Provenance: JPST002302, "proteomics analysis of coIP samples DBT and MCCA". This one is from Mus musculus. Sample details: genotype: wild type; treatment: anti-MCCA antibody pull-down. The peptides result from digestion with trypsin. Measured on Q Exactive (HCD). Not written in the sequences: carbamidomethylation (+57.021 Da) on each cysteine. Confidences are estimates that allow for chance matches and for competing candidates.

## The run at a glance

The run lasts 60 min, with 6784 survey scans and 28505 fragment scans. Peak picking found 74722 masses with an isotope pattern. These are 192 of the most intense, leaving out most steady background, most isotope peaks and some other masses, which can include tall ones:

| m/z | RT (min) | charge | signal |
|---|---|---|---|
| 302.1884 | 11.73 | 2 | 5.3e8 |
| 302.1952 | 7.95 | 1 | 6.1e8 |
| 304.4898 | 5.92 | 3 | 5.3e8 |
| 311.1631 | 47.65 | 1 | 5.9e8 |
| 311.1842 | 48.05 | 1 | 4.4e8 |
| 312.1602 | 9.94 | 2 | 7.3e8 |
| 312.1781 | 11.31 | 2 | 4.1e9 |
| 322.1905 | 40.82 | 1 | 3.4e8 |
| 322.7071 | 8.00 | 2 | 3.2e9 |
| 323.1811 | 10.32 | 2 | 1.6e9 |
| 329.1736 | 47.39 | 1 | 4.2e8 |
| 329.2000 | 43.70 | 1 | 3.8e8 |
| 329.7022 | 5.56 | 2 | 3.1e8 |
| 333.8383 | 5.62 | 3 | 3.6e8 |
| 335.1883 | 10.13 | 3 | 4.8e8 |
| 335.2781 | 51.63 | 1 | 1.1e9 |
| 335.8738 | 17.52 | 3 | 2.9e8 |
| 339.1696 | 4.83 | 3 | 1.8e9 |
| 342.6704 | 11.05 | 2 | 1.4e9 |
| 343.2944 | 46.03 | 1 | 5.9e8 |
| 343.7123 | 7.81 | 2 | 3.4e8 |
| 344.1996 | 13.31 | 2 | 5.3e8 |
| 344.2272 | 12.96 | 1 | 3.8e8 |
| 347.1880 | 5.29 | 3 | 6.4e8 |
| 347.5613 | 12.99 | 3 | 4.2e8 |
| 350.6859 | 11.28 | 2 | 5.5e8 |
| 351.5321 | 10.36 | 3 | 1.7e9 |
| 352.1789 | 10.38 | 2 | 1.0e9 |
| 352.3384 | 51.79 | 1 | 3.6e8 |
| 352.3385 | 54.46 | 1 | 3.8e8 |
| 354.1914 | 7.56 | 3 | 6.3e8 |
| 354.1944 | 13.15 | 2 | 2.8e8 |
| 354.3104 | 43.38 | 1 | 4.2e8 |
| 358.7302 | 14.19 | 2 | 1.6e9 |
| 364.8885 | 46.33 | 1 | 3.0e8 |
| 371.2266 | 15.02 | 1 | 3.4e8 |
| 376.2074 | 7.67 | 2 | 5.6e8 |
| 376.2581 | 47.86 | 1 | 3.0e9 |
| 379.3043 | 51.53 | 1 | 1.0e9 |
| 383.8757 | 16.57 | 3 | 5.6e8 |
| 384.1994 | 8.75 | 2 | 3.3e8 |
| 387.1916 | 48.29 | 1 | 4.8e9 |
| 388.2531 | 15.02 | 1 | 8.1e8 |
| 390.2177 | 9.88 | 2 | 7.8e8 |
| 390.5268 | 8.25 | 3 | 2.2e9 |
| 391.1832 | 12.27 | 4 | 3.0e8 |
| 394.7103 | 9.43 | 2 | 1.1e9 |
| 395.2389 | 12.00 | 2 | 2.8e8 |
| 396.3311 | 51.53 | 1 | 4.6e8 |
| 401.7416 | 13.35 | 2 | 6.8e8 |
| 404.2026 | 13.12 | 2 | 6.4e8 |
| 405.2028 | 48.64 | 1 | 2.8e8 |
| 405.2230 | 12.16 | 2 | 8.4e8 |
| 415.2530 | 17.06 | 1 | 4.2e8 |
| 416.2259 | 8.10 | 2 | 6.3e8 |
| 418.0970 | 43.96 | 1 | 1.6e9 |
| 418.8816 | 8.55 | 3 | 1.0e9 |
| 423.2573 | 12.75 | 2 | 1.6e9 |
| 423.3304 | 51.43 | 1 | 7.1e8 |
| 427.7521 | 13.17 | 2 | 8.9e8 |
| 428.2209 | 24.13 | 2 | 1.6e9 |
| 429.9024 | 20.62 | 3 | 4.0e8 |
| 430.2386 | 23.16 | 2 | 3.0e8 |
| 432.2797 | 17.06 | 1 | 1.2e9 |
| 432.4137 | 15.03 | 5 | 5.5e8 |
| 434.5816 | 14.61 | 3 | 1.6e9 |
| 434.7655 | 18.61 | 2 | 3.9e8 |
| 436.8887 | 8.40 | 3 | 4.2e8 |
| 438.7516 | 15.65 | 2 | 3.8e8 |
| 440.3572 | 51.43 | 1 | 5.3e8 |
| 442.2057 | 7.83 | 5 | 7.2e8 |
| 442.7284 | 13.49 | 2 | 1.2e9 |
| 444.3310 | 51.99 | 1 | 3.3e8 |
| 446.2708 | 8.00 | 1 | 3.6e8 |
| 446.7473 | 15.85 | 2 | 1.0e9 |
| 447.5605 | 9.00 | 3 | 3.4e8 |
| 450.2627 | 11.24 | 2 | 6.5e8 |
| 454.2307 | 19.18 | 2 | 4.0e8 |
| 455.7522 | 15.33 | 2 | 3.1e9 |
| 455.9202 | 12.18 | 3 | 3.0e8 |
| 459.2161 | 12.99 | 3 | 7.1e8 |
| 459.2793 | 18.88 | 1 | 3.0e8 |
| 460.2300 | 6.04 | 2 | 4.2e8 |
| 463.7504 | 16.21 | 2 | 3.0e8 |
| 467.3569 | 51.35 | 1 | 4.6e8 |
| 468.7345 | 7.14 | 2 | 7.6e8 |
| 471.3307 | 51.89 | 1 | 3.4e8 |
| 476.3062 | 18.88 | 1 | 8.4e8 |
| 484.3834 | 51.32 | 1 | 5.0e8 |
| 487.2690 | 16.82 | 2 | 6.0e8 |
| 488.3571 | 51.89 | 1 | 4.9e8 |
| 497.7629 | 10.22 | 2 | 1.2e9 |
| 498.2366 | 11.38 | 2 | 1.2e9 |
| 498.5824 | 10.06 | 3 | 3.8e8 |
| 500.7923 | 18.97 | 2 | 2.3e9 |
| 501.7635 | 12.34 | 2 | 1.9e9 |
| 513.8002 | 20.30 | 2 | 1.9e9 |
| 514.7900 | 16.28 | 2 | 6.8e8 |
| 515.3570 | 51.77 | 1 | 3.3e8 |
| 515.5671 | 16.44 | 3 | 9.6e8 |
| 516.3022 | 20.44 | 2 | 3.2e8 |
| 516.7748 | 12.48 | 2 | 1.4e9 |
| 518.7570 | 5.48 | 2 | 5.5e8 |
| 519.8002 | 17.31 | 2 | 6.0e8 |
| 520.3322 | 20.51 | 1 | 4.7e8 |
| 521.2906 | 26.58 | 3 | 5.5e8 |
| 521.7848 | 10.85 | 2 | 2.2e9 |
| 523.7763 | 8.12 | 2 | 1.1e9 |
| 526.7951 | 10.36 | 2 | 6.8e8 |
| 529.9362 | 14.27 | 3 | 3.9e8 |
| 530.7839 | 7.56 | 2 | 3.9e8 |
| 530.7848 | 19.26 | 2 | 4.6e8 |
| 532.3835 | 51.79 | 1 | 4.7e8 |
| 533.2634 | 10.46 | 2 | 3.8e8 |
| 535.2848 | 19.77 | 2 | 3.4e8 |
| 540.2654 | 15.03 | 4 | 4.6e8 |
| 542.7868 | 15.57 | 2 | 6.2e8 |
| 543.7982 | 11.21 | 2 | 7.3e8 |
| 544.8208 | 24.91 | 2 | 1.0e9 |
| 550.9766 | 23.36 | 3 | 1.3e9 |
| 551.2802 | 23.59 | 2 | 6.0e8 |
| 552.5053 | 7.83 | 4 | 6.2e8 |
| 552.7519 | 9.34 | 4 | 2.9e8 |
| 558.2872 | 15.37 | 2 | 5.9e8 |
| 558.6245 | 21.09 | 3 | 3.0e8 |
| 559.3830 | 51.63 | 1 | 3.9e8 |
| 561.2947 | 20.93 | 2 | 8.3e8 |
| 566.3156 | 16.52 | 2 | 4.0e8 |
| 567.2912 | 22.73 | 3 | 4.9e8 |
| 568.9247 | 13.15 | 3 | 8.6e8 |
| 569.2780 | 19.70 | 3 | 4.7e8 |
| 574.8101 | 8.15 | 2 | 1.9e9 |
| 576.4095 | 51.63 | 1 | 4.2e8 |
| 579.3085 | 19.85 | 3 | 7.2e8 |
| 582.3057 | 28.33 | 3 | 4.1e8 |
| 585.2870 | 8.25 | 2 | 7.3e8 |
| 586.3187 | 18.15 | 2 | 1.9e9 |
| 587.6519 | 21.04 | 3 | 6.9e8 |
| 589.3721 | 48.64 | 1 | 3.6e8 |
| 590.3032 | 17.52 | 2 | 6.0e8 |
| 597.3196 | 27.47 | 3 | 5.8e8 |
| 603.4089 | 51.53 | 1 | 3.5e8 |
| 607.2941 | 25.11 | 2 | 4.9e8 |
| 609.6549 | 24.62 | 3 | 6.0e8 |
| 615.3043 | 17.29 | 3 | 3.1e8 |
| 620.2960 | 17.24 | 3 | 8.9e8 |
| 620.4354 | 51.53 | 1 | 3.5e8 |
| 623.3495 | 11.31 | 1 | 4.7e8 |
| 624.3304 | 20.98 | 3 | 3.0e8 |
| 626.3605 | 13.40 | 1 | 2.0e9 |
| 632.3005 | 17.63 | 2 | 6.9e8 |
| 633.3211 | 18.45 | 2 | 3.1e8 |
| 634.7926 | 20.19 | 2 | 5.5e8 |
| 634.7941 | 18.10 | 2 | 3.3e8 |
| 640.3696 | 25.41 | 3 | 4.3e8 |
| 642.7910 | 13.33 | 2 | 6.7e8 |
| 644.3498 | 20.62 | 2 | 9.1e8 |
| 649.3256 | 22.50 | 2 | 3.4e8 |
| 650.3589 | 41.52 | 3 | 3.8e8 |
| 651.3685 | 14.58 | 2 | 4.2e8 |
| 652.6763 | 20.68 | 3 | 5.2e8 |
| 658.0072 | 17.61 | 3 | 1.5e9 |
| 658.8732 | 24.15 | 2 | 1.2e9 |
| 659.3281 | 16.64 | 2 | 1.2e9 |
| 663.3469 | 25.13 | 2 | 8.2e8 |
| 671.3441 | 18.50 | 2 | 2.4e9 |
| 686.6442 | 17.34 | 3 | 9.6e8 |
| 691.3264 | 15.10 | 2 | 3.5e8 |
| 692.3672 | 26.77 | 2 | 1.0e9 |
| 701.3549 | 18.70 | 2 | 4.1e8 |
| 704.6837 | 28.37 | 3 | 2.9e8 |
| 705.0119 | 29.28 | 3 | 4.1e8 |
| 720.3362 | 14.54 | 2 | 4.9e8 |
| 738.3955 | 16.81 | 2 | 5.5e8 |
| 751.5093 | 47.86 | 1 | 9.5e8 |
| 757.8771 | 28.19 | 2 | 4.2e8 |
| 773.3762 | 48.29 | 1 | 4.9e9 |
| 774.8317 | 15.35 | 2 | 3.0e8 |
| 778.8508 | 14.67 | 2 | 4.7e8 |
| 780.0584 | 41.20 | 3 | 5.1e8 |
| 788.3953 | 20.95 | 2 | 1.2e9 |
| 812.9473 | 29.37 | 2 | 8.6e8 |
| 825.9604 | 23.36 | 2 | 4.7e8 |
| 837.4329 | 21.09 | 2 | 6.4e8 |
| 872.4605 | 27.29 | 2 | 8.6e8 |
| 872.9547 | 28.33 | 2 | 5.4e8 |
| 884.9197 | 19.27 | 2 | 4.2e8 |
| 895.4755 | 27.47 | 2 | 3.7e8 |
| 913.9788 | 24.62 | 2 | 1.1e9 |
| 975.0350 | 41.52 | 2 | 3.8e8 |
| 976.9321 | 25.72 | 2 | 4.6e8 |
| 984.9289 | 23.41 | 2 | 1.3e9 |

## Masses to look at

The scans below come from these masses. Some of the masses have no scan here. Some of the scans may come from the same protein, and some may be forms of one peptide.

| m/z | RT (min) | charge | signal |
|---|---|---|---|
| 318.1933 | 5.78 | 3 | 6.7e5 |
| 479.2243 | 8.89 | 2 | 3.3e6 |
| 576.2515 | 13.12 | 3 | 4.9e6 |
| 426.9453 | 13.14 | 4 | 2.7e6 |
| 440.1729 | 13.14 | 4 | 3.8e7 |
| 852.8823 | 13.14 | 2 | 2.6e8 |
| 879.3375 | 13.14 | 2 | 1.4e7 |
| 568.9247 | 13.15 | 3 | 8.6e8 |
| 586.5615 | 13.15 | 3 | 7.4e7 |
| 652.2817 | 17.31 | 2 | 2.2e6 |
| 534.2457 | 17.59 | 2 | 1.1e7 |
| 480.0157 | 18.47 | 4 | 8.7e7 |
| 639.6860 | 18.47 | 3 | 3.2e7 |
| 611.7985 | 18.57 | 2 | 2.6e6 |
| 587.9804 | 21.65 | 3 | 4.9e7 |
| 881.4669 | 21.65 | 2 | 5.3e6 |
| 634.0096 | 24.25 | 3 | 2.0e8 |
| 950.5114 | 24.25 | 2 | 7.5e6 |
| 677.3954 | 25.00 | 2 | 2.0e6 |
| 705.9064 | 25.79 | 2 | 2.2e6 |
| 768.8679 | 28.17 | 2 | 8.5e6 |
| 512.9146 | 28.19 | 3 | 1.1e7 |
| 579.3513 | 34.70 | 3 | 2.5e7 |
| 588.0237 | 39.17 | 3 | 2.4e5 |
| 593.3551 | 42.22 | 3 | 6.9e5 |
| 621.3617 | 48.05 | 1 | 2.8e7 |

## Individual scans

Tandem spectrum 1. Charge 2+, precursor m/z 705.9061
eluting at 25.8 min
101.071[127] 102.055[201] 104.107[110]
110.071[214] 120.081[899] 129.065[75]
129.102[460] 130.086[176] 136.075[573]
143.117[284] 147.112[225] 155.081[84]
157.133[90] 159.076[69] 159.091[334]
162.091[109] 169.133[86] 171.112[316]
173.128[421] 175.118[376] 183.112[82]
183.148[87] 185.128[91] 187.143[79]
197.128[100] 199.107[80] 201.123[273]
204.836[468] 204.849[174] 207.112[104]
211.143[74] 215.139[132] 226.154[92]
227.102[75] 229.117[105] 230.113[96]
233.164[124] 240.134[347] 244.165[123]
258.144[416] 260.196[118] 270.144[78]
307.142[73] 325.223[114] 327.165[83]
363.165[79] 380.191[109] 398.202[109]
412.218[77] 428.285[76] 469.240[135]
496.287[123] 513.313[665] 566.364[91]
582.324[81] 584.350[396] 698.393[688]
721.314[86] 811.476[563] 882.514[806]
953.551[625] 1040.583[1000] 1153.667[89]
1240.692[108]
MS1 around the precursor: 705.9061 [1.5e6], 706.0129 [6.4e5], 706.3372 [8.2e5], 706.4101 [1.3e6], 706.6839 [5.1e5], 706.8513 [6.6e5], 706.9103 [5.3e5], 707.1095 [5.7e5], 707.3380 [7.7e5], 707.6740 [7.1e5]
Leading candidate: GLSLSAALNAPIQR
Estimated confidence: very high
Peak assignments:
- 101.07: imm. Q
- 143.12: a2
- 157.13: internal AL-CO
- 159.08: internal SA
- 171.11: b2
- 173.13: internal LS-CO
- 175.12: y1
- 183.11: internal LS-H2O
- 183.15: internal PI-CO
- 185.13: internal AL
- 201.12: internal LS
- 211.14: internal PI
- 230.11: internal SAA
- 240.13: b3-H2O
- 258.14: b3
- 496.29: y4-NH3
- 513.31: y4
- 582.32: b7-H2O
- 584.35: y5
- 698.39: y6
- 811.48: y7
- 882.51: y8
- 953.55: y9
- 1040.58: y10
- 1153.67: y11
- 1240.69: y12

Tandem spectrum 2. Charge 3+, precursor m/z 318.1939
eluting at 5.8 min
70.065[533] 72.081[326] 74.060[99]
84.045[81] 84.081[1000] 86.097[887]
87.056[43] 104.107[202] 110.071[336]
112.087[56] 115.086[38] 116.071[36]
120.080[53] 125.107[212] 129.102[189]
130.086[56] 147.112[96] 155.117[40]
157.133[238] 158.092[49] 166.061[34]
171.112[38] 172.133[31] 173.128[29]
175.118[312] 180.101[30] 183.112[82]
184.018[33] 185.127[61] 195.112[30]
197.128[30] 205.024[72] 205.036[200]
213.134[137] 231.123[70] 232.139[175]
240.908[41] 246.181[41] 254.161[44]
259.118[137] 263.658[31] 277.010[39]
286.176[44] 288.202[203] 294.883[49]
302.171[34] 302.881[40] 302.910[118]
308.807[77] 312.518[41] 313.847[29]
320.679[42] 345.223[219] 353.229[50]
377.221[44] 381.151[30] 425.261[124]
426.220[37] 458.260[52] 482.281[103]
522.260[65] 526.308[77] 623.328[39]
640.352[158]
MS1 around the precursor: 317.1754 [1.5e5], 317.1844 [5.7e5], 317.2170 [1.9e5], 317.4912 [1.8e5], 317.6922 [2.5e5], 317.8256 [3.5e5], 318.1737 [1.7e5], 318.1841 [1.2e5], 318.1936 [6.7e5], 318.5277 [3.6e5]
Leading candidate: KALNTHLR
Estimated confidence: very high
Peak assignments:
- 74.06: imm. T
- 84.08: imm. K-NH3
- 86.10: imm. L/I
- 87.06: imm. N
- 110.07: imm. H
- 112.09: imm. R-NH3
- 158.09: y1-NH3
- 175.12: y1
- 183.11: b2-NH3
- 213.13: y3++
- 263.66: y4++
- 288.20: y2
- 312.52: p-NH3+++
- 320.68: y5++
- 377.22: y6++
- 425.26: y3
- 526.31: y4
- 623.33: y5-NH3
- 640.35: y5

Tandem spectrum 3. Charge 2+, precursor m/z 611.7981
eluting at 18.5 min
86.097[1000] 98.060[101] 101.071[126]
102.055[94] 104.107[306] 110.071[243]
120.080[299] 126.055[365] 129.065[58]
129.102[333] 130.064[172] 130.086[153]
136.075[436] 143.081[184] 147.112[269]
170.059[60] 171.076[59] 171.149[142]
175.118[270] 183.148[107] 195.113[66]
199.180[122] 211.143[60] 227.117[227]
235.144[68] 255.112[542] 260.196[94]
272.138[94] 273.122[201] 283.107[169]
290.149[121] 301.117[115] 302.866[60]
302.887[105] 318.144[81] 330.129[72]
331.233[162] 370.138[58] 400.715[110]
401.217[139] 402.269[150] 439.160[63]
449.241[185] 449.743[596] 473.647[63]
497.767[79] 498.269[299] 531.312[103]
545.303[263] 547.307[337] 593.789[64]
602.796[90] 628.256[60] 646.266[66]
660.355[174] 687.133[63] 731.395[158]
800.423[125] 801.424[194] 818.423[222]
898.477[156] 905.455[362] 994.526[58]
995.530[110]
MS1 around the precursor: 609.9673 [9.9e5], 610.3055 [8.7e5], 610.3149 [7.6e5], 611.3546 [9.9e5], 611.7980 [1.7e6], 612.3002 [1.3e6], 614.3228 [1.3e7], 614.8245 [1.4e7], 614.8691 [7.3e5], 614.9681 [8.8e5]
Leading candidate: [+42.0106]-QFSSAEEAALK
Estimated confidence: high
Peak assignments:
- 86.10: imm. L/I
- 101.07: imm. Q
- 102.06: imm. E
- 120.08: imm. F
- 129.10: y1-H2O
- 130.09: y1-NH3
- 143.08: a1
- 147.11: y1
- 171.08: b1
- 260.20: y2
- 290.15: a2
- 301.12: b2-NH3
- 318.14: b2
- 330.13: internal AEE
- 331.23: y3
- 402.27: y4
- 531.31: y5
- 602.80: p-H2O++
- 660.36: y6
- 731.40: y7
- 818.42: y8
- 905.46: y9

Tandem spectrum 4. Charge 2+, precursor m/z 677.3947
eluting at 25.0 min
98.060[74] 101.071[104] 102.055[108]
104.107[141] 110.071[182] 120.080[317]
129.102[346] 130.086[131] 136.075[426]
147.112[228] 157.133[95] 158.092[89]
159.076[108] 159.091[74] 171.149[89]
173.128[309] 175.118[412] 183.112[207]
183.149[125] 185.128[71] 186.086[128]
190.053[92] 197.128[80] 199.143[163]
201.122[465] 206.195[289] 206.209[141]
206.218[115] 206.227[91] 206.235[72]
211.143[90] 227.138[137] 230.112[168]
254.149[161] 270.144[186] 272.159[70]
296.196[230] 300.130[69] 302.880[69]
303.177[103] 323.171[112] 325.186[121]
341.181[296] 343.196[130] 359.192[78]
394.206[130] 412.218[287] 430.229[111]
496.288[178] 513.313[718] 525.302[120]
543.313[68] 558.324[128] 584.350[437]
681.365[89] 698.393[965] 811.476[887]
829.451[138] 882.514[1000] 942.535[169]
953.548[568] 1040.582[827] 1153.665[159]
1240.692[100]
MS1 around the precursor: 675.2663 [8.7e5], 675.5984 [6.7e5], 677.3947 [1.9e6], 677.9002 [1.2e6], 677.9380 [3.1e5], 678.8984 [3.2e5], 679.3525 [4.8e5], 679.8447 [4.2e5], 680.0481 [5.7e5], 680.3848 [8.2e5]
Compared with scan 1, this peptide measures about 57.02 Da lighter. Recurring here: scan 1's y5, y6, y7, y8, y9, y10, y11 and y12. Shifted by that mass: scan 1's b3 to 201.12 (b2 here).
Leading candidate: LSLSAALNAPIQR
Estimated confidence: very high
Peak assignments:
- 101.07: imm. Q
- 157.13: internal AL-CO
- 158.09: y1-NH3
- 159.08: internal SA
- 173.13: a2
- 175.12: y1
- 183.11: b2-H2O
- 183.15: internal PI-CO
- 185.13: internal AL
- 186.09: internal NA
- 201.12: b2
- 211.14: internal PI
- 230.11: internal SAA
- 254.15: internal LSA-H2O
- 272.16: internal LSA
- 296.20: b3-H2O
- 303.18: y2
- 343.20: internal LSAA
- 359.19: internal SLSA
- 496.29: y4-NH3
- 513.31: y4
- 525.30: b6-H2O
- 543.31: b6
- 584.35: y5
- 681.37: y6-NH3
- 698.39: y6
- 811.48: y7
- 882.51: y8
- 953.55: y9
- 1040.58: y10
- 1153.67: y11
- 1240.69: y12

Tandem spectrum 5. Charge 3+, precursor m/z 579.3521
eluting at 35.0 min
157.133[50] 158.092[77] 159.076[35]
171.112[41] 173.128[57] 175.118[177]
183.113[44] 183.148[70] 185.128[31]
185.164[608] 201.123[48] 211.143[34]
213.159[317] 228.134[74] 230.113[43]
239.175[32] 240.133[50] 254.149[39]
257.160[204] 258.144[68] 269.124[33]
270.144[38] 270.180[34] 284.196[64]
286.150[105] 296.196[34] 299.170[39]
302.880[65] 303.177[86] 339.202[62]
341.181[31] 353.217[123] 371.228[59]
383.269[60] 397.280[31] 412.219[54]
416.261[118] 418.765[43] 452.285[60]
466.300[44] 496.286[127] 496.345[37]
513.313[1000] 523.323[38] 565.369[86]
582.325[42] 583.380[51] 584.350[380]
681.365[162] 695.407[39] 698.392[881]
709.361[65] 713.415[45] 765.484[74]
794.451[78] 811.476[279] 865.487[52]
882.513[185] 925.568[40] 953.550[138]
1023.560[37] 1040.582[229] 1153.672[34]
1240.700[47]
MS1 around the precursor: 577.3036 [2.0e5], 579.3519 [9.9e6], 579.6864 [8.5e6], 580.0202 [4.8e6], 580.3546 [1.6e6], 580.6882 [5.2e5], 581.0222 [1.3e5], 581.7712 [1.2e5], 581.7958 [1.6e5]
Against scan 1, this peptide measures about 325.24 Da heavier. Shared peaks include that scan's y5, y6, y7, y8, y9, y10, y11 and y12. Moved by the same mass: scan 1's b2 to 496.35 (b5 here), b3 to 583.38 (b6 here).
Leading candidate: LVLGLSLSAALNAPIQR
Estimated confidence: very high
Peak assignments:
- 157.13: internal AL-CO
- 158.09: y1-NH3
- 159.08: internal SA
- 171.11: internal LG
- 173.13: internal LS-CO
- 175.12: y1
- 183.11: internal LS-H2O
- 183.15: internal PI-CO
- 185.13: internal AL
- 185.16: a2
- 201.12: internal LS
- 211.14: internal PI
- 213.16: b2
- 228.13: internal LN
- 230.11: internal SAA
- 240.13: internal GLS-H2O
- 257.16: y4++
- 258.14: internal GLS
- 270.18: internal VLG
- 284.20: internal LGL
- 286.15: y2-NH3
- 299.17: internal ALN
- 303.18: y2
- 339.20: internal PIQ
- 371.23: internal LGLS
- 383.27: b4
- 416.26: y3
- 496.29: y4-NH3
- 496.35: b5
- 513.31: y4
- 565.37: b6-H2O
- 583.38: b6
- 584.35: y5
- 681.37: y6-NH3
- 698.39: y6
- 765.48: b8-H2O
- 794.45: y7-NH3
- 811.48: y7
- 865.49: y8-NH3
- 882.51: y8
- 925.57: b10
- 953.55: y9
- 1023.56: y10-NH3
- 1040.58: y10
- 1153.67: y11
- 1240.70: y12

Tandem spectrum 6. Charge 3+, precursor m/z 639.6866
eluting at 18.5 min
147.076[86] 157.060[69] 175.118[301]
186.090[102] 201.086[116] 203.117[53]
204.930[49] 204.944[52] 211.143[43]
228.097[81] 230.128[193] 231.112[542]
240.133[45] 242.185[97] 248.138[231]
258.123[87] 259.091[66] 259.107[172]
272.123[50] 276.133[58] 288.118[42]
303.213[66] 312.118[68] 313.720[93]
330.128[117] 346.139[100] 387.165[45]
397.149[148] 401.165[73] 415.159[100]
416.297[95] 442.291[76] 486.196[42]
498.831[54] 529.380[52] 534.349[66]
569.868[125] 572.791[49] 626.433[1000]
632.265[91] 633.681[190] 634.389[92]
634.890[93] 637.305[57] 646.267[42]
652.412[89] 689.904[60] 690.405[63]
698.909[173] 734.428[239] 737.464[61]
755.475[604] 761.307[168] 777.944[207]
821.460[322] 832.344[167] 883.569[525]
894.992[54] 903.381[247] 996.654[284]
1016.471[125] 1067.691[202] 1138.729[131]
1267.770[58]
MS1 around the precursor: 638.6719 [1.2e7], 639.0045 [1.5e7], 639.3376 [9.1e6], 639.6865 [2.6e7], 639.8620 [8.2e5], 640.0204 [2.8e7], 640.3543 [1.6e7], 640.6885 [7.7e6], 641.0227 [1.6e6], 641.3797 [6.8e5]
Leading candidate: QFSSAEEAALKEPIIKR
Estimated confidence: very high
Peak assignments:
- 175.12: y1
- 201.09: internal AE
- 211.14: internal PI
- 242.19: internal LK
- 248.14: a2
- 258.12: b2-H2O
- 259.09: internal EE
- 259.11: b2-NH3
- 272.12: internal EAA
- 276.13: b2
- 288.12: internal SAE
- 303.21: y2
- 312.12: internal AEE-H2O
- 313.72: y5++
- 330.13: internal AEE
- 346.14: b3-NH3
- 401.17: internal AEEA
- 416.30: y3
- 442.29: y7++
- 498.83: y8++
- 529.38: y4
- 534.35: y9++
- 569.87: y10++
- 626.43: y5
- 632.27: b6-H2O
- 633.68: p-H2O+++
- 634.39: y11++
- 634.89: y11++ isotope
- 637.31: b12-H2O++
- 689.90: y12-H2O++
- 690.41: y12-H2O++ isotope
- 698.91: y12++
- 734.43: y13++
- 737.46: y6-H2O
- 755.48: y6
- 761.31: b7-H2O
- 777.94: y14++
- 821.46: y15++
- 832.34: b8-H2O
- 883.57: y7
- 894.99: y16++
- 903.38: b9-H2O
- 996.65: y8
- 1016.47: b10-H2O
- 1067.69: y9
- 1138.73: y10
- 1267.77: y11

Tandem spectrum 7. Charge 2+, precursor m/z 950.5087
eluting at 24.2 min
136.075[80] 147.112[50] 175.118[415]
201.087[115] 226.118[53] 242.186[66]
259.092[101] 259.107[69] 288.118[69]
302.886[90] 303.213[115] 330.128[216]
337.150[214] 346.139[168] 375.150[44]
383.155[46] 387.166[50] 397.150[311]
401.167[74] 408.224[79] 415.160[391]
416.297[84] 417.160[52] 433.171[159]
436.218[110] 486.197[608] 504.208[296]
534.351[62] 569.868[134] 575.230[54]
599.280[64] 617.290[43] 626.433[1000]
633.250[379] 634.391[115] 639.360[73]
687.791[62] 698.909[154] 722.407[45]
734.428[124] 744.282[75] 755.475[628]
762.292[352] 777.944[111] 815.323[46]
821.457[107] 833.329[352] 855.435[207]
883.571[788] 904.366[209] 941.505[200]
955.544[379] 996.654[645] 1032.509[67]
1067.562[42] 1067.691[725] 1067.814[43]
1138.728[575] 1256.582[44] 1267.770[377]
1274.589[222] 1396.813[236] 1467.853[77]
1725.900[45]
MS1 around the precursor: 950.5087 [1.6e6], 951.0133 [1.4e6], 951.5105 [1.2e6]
Against scan 6, this peptide measures about 17.04 Da lighter. Shared peaks include scan 6's y10, y10++, y11, y11++, y12++, y13++, y14++ and y15++.
Leading candidate: [-17.0265]-QFSSAEEAALKEPIIKR
Estimated confidence: very high
Peak assignments:
- 175.12: y1
- 201.09: internal AE
- 242.19: internal LK
- 259.09: internal EE
- 259.11: b2
- 288.12: internal SAE
- 303.21: y2
- 330.13: internal AEE
- 346.14: b3
- 375.15: internal SSAE
- 401.17: internal AEEA
- 415.16: b4-H2O
- 416.30: y3
- 417.16: internal SAEE
- 433.17: b4
- 486.20: b5-H2O
- 504.21: b5
- 534.35: y9++
- 569.87: y10++
- 626.43: y5
- 633.25: b6
- 634.39: y11++
- 698.91: y12++
- 734.43: y13++
- 744.28: b7-H2O
- 755.48: y6
- 762.29: b7
- 777.94: y14++
- 815.32: b8-H2O
- 821.46: y15++
- 833.33: b8
- 883.57: y7
- 904.37: b9
- 941.51: p-H2O++
- 996.65: y8
- 1067.69: y9
- 1138.73: y10
- 1256.58: b12-H2O
- 1267.77: y11
- 1274.59: b12
- 1396.81: y12
- 1467.85: y13
- 1725.90: b16

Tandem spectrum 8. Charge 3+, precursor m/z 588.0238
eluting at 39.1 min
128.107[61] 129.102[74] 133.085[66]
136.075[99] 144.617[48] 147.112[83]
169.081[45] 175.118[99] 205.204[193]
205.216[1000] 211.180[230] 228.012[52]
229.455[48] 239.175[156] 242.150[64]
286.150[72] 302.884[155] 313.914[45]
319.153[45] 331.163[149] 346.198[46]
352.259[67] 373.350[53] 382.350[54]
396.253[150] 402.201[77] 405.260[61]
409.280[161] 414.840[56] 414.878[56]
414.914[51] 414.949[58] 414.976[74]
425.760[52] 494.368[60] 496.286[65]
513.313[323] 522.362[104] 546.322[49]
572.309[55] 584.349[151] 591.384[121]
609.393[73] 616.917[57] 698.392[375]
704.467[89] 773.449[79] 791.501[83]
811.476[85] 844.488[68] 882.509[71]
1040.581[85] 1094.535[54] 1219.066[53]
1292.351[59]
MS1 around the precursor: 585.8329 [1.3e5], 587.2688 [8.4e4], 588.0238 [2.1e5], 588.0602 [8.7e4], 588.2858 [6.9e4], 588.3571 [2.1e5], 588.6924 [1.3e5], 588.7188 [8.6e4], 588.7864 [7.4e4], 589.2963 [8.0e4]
Compared with scan 5, this peptide measures about 26.02 Da heavier. The peaks in common include that scan's y1, y4, y5, y6, y7, y8 and y10. Shifted by that mass: that scan's b2 to 239.18, b4 to 409.28, b5 to 522.36, b6 to 609.39.
Leading candidate: [+26.0157]-LVLGLSLSAALNAPIQR
Estimated confidence: high
Peak assignments:
- 175.12: y1
- 211.18: a2
- 239.18: b2
- 242.15: internal IQ
- 286.15: y2-NH3
- 352.26: b3
- 409.28: b4
- 494.37: a5
- 496.29: y4-NH3
- 513.31: y4
- 522.36: b5
- 584.35: y5
- 591.38: b6-H2O
- 609.39: b6
- 698.39: y6
- 704.47: b7-H2O
- 791.50: b8-H2O
- 811.48: y7
- 882.51: y8
- 1040.58: y10

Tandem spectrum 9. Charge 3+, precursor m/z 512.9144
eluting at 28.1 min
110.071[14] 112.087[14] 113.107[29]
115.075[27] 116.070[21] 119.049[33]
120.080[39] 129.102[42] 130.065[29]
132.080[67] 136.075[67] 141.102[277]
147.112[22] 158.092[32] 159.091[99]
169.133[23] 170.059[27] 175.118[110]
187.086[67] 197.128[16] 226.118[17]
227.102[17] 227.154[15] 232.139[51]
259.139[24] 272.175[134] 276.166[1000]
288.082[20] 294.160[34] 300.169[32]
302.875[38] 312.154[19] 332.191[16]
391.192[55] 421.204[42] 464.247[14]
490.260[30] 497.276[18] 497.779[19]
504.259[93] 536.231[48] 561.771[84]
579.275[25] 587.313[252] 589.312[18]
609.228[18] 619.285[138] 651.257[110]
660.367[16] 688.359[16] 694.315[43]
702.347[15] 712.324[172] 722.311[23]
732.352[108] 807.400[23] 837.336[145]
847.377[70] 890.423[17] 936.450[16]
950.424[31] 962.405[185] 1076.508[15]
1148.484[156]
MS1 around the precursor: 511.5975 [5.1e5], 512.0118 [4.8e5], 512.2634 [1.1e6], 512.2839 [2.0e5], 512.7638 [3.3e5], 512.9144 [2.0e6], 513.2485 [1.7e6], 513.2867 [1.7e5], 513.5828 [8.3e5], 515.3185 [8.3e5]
Leading candidate: LWDDGIIDPVDTR + a sodium ion in place of a proton (+21.982 Da) (site open)
Estimated confidence: high
Peak assignments:
- 112.09: imm. R-NH3
- 158.09: y1-NH3
- 159.09: imm. W
- 169.13: internal PV-CO
- 175.12: y1
- 197.13: internal PV
- 259.14: y2-NH3
- 272.18: a2
- 276.17: y2
- 294.16: y5++
- 300.17: b2
- 312.15: internal DPV
- 391.19: y3
- 421.20: internal D[+21.9819]GII
- 490.26: y4
- 561.77: y10++
- 587.31: y5
- 609.23: b5
- 619.29: y11++
- 694.32: a6
- 712.32: y12++
- 722.31: b6
- 950.42: b8

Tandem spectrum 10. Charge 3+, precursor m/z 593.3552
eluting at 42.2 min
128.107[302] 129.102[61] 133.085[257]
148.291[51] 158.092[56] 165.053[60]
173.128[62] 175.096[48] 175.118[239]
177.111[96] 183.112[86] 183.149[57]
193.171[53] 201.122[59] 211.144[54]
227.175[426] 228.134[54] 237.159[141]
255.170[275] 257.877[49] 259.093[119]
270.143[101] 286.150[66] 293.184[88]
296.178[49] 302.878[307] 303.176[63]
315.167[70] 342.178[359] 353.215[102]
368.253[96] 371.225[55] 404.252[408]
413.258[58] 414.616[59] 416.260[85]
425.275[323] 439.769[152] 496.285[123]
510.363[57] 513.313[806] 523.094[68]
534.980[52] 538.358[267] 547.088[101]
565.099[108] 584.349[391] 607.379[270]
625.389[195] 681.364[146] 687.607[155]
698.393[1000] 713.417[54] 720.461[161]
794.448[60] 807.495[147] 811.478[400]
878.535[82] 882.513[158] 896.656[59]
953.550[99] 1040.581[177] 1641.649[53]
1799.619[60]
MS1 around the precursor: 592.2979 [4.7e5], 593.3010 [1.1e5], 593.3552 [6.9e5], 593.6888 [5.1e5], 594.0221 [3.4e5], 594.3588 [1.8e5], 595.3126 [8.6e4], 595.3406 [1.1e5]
Relative to scan 5, the neutral mass is about 42.01 Da heavier. Recurring here: that scan's y3, y4, y5, y6, y7, y8, y9 and y10. Moved by the same mass: that scan's b2 to 255.17, b4 to 425.28, b5 to 538.36, b6 to 625.39.
Leading candidate: [+42.0106]-LVLGLSLSAALNAPIQR
Estimated confidence: moderate
Peak assignments:
- 128.11: a1
- 158.09: y1-NH3
- 173.13: internal LS-CO
- 175.12: y1
- 183.11: internal LS-H2O
- 183.15: internal PI-CO
- 201.12: internal LS
- 211.14: internal PI
- 227.18: a2
- 228.13: internal LN
- 237.16: b2-H2O
- 255.17: b2
- 286.15: y2-NH3
- 303.18: y2
- 368.25: b3
- 371.23: internal LGLS
- 416.26: y3
- 425.28: b4
- 496.29: y4-NH3
- 510.36: a5
- 513.31: y4
- 538.36: b5
- 584.35: y5
- 607.38: b6-H2O
- 625.39: b6
- 681.36: y6-NH3
- 698.39: y6
- 720.46: b7-H2O
- 794.45: y7-NH3
- 807.50: b8-H2O
- 811.48: y7
- 878.54: b9-H2O
- 882.51: y8
- 953.55: y9
- 1040.58: y10

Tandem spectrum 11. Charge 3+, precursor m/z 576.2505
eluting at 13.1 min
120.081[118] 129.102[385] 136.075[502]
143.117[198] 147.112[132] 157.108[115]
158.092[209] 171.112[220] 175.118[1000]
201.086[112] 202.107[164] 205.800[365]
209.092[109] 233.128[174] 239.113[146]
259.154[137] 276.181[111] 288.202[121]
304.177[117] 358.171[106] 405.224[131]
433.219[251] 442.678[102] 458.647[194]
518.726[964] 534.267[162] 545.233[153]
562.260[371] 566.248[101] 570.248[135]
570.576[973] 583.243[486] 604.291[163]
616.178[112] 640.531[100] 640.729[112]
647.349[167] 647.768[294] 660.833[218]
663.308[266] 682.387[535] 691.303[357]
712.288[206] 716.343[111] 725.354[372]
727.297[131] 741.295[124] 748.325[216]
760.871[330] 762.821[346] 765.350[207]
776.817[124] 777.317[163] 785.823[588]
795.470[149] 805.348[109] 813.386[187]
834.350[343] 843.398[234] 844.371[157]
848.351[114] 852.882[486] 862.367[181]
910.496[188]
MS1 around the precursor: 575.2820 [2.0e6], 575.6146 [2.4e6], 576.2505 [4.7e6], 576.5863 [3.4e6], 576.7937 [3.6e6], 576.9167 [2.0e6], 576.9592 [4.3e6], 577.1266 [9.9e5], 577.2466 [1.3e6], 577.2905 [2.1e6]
Leading candidate: not identified

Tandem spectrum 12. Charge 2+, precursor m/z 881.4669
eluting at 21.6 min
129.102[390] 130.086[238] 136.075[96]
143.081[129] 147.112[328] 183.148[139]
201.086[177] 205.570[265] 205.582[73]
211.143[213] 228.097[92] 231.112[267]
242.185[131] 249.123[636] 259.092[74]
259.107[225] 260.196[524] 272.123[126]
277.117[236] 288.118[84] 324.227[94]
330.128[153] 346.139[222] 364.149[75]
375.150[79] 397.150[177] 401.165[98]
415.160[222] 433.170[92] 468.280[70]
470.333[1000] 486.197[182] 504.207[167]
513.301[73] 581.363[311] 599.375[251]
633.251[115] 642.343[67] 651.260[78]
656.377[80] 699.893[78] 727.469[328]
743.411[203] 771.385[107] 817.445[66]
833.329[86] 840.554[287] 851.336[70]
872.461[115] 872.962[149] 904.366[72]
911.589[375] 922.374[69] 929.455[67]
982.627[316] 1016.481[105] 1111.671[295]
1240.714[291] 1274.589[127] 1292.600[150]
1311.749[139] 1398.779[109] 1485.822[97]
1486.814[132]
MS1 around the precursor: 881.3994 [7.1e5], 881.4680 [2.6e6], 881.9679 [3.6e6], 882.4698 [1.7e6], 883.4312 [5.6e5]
Leading candidate: Q[+0.9840]FSSAEEAALKEPIIK
Estimated confidence: very high
Peak assignments:
- 129.10: y1-H2O
- 130.09: y1-NH3
- 143.08: internal AA
- 147.11: y1
- 183.15: internal PI-CO
- 201.09: internal AE
- 211.14: internal PI
- 242.19: y2-H2O
- 249.12: a2
- 259.09: internal EE
- 259.11: b2-H2O
- 260.20: y2
- 272.12: internal EAA
- 277.12: b2
- 288.12: internal SAE
- 324.23: internal PII
- 330.13: internal AEE
- 346.14: b3-H2O
- 364.15: b3
- 375.15: internal SSAE
- 401.17: internal AEEA
- 433.17: b4-H2O
- 468.28: internal LKEP
- 470.33: y4
- 504.21: b5-H2O
- 581.36: y5-H2O
- 599.38: y5
- 633.25: b6-H2O
- 651.26: b6
- 656.38: y12++
- 699.89: y13++
- 727.47: y6
- 743.41: y14++
- 833.33: b8-H2O
- 840.55: y7
- 851.34: b8
- 872.46: p-H2O++
- 872.96: p-H2O++ isotope
- 904.37: b9-H2O
- 911.59: y8
- 922.37: b9
- 982.63: y9
- 1111.67: y10
- 1240.71: y11
- 1274.59: b12-H2O
- 1292.60: b12
- 1311.75: y12
- 1398.78: y13
- 1485.82: y14
- 1486.81: y14 isotope

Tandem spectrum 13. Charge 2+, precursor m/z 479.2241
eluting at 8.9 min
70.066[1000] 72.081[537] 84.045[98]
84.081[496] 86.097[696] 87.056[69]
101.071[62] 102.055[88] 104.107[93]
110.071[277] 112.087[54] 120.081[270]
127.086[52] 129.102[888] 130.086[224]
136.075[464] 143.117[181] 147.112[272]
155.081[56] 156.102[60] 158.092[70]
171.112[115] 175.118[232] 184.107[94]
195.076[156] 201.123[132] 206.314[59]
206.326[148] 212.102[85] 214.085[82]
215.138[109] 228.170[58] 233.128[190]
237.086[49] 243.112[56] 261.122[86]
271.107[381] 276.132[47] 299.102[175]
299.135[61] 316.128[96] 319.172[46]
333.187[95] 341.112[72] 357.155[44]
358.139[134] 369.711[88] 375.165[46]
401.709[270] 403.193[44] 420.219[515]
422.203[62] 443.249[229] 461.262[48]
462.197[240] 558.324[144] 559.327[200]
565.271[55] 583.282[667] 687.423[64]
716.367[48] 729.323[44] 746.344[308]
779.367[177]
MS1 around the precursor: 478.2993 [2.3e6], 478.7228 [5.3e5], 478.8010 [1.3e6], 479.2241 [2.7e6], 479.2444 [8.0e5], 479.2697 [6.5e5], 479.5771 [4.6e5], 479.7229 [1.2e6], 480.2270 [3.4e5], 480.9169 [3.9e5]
Leading candidate: NPYYSSAR
Estimated confidence: very high
Peak assignments:
- 70.07: imm. P
- 87.06: a1
- 112.09: imm. R-NH3
- 136.08: imm. Y
- 158.09: y1-NH3
- 175.12: y1
- 184.11: a2
- 195.08: b2-NH3
- 212.10: b2
- 333.19: y3
- 357.16: b3-H2O
- 358.14: b3-NH3
- 375.17: b3
- 403.19: y4-NH3
- 420.22: y4
- 422.20: y7++
- 565.27: y5-H2O
- 583.28: y5
- 729.32: y6-NH3
- 746.34: y6

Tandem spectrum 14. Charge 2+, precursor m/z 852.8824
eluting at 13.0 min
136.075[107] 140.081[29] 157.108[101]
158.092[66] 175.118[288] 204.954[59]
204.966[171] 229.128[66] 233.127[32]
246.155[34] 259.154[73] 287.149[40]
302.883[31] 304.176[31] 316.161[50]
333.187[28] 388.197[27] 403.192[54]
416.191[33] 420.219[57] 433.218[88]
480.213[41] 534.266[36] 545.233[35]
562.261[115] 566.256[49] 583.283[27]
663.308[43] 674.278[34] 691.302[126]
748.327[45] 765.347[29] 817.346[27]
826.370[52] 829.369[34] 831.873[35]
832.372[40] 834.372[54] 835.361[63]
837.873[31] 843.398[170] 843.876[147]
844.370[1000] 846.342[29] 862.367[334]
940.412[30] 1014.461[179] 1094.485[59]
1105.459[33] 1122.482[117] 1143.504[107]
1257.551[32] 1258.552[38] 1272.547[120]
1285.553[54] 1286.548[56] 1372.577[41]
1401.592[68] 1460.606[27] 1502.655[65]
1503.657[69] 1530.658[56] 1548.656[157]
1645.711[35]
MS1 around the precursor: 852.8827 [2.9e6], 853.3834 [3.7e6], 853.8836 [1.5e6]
Against scan 13, this peptide measures about 747.32 Da heavier. The peaks in common include scan 13's y1, y3, y4 and y5. Shifted by that mass: that scan's b3 to 1122.48 (b9 here).
Leading candidate: RFEEEGNPYYSSAR
Estimated confidence: very high
Peak assignments:
- 136.08: imm. Y
- 157.11: y1-H2O
- 158.09: y1-NH3
- 175.12: y1
- 229.13: y2-NH3
- 246.16: y2
- 287.15: b2-NH3
- 304.18: b2
- 316.16: y3-NH3
- 333.19: y3
- 403.19: y4-NH3
- 416.19: b3-NH3
- 420.22: y4
- 433.22: b3
- 480.21: b8++
- 534.27: a4
- 545.23: b4-NH3
- 562.26: b4
- 566.26: y5-NH3
- 583.28: y5
- 663.31: a5
- 674.28: b5-NH3
- 691.30: b5
- 748.33: b6
- 826.37: y7-NH3
- 834.37: a7
- 843.40: y7
- 843.88: p-H2O++
- 844.37: p-NH3++
- 862.37: b7
- 940.41: y8-NH3
- 1014.46: y9
- 1094.49: a9
- 1105.46: b9-NH3
- 1122.48: b9
- 1143.50: y10
- 1257.55: a10
- 1258.55: a10 isotope
- 1272.55: y11
- 1285.55: b10
- 1286.55: b10 isotope
- 1372.58: b11
- 1401.59: y12
- 1502.66: a13
- 1503.66: a13 isotope
- 1530.66: b13
- 1548.66: y13

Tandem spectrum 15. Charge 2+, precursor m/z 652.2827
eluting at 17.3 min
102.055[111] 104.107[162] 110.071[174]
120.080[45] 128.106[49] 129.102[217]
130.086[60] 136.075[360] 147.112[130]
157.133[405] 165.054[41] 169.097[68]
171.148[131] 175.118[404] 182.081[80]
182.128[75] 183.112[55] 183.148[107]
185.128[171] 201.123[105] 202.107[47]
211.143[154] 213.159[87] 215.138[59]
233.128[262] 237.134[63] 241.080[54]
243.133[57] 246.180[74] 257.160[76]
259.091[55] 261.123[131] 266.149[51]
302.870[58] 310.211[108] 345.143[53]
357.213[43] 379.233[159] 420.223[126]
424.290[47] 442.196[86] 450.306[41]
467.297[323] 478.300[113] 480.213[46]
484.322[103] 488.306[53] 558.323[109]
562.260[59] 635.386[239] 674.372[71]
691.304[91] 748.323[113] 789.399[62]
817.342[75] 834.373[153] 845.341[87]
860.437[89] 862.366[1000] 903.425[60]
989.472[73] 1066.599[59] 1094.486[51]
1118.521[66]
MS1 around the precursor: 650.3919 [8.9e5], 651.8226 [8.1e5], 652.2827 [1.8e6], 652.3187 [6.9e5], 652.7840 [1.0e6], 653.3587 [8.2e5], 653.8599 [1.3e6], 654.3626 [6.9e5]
Compared with scan 14, the neutral mass is about 401.20 Da lighter. Shared peaks include scan 14's b4, b5, b6, b7 and b8++. Moved by the same mass: scan 14's y5 to 182.08 (y1 here), y7 to 442.20 (y3 here).
Leading candidate: RFEEEGNPYY
Estimated confidence: very high
Peak assignments:
- 102.06: imm. E
- 120.08: imm. F
- 136.08: imm. Y
- 182.08: y1
- 345.14: y2
- 442.20: y3
- 480.21: b8++
- 562.26: b4
- 691.30: b5
- 748.32: b6
- 834.37: a7
- 845.34: b7-NH3
- 862.37: b7

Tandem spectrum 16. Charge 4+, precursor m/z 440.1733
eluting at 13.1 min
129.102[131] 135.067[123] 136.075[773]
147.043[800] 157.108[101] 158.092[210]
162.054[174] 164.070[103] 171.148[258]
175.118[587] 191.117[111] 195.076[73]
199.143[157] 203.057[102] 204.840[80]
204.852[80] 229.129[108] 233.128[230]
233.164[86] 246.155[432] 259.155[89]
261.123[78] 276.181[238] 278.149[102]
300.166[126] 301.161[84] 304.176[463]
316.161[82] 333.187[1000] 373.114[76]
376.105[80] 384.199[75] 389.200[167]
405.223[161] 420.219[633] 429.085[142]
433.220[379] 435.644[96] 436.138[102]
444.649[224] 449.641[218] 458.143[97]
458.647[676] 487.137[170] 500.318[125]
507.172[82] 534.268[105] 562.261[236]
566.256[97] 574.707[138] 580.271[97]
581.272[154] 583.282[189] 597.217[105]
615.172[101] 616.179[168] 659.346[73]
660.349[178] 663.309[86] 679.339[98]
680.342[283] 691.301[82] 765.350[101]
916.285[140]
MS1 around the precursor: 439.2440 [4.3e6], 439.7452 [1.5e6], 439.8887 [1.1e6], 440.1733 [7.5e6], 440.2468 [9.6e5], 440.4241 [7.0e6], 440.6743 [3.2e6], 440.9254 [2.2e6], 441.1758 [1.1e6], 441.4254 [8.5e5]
Relative to scan 14, the neutral mass is about 52.91 Da heavier. Shared peaks include scan 14's b2, b3, b4, y1, y2, y3, y4 and y5.
Leading candidate: RFEEEGNPYYSSAR, carrying an iron(III) ion in place of three protons (+52.911 Da) at an undetermined site
Estimated confidence: high
Peak assignments:
- 136.08: imm. Y
- 157.11: y1-H2O
- 158.09: y1-NH3
- 175.12: y1
- 229.13: y2-NH3
- 233.13: internal PY-CO
- 246.16: y2
- 261.12: internal PY
- 276.18: a2
- 304.18: b2
- 316.16: y3-NH3
- 333.19: y3
- 405.22: a3
- 420.22: y4
- 433.22: b3
- 458.14: b7++
- 534.27: a4
- 562.26: b4
- 566.26: y5-NH3
- 583.28: y5

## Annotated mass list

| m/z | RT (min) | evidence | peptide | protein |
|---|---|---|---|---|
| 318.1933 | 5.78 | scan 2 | KALNTHLR | Ldhd |
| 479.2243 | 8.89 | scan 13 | NPYYSSAR | Mccc2 |
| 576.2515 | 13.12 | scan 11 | unassigned | - |
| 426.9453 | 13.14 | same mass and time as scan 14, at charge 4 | RFEEEGNPYYSSAR | Mccc2 |
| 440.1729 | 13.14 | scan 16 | RFEEEGNPYYSSAR with an iron(III) ion in place of three protons (+52.911 Da) (unlocalised) | Mccc2 |
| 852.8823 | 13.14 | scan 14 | RFEEEGNPYYSSAR | Mccc2 |
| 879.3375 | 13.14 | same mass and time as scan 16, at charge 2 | RFEEEGNPYYSSAR, carrying an iron(III) ion in place of three protons (+52.911 Da) at an undetermined site | Mccc2 |
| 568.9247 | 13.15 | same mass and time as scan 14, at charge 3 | RFEEEGNPYYSSAR | Mccc2 |
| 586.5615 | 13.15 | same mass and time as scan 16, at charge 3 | RFEEEGNPYYSSAR and an iron(III) ion in place of three protons (+52.911 Da), position not fixed by the fragments | Mccc2 |
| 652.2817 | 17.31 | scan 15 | RFEEEGNPYY | Mccc2 |
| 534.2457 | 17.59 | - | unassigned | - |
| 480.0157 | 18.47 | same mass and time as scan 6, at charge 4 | QFSSAEEAALKEPIIKR | Mccc2 |
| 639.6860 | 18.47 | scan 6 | QFSSAEEAALKEPIIKR | Mccc2 |
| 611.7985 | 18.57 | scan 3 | [+42.0106]-QFSSAEEAALK | Mccc2 |
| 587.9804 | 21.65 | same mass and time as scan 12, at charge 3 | Q[+0.9840]FSSAEEAALKEPIIK | Mccc2 |
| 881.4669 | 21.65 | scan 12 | Q[+0.9840]FSSAEEAALKEPIIK | Mccc2 |
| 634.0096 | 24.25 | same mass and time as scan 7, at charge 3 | [-17.0265]-QFSSAEEAALKEPIIKR | Mccc2 |
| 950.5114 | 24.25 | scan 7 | [-17.0265]-QFSSAEEAALKEPIIKR | Mccc2 |
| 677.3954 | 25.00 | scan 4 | LSLSAALNAPIQR | Mccc2 |
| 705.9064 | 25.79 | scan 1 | GLSLSAALNAPIQR | Mccc2 |
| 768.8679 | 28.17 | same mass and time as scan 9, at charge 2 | LWDDGIIDPVDTR plus a sodium ion in place of a proton (+21.982 Da), site not determined | Mccc2 |
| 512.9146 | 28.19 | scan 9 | LWDDGIIDPVDTR, carrying a sodium ion in place of a proton (+21.982 Da) at an undetermined site | Mccc2 |
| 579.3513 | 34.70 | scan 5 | LVLGLSLSAALNAPIQR | Mccc2 |
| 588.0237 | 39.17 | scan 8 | [+26.0157]-LVLGLSLSAALNAPIQR | Mccc2 |
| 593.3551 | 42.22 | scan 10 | [+42.0106]-LVLGLSLSAALNAPIQR (uncertain) | Mccc2, if the peptide is right |
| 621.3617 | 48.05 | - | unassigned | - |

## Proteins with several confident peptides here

- Scans 1, 3, 4, 5, 6, 7, 8, 9, 12, 13, 14, 15 and 16: 10 peptides of Methylcrotonoyl-CoA carboxylase beta chain, mitochondrial (Mccc2, Q3ULD5). These scans cover residues 496-555 of its 563 residues. Scan 10 may belong here too.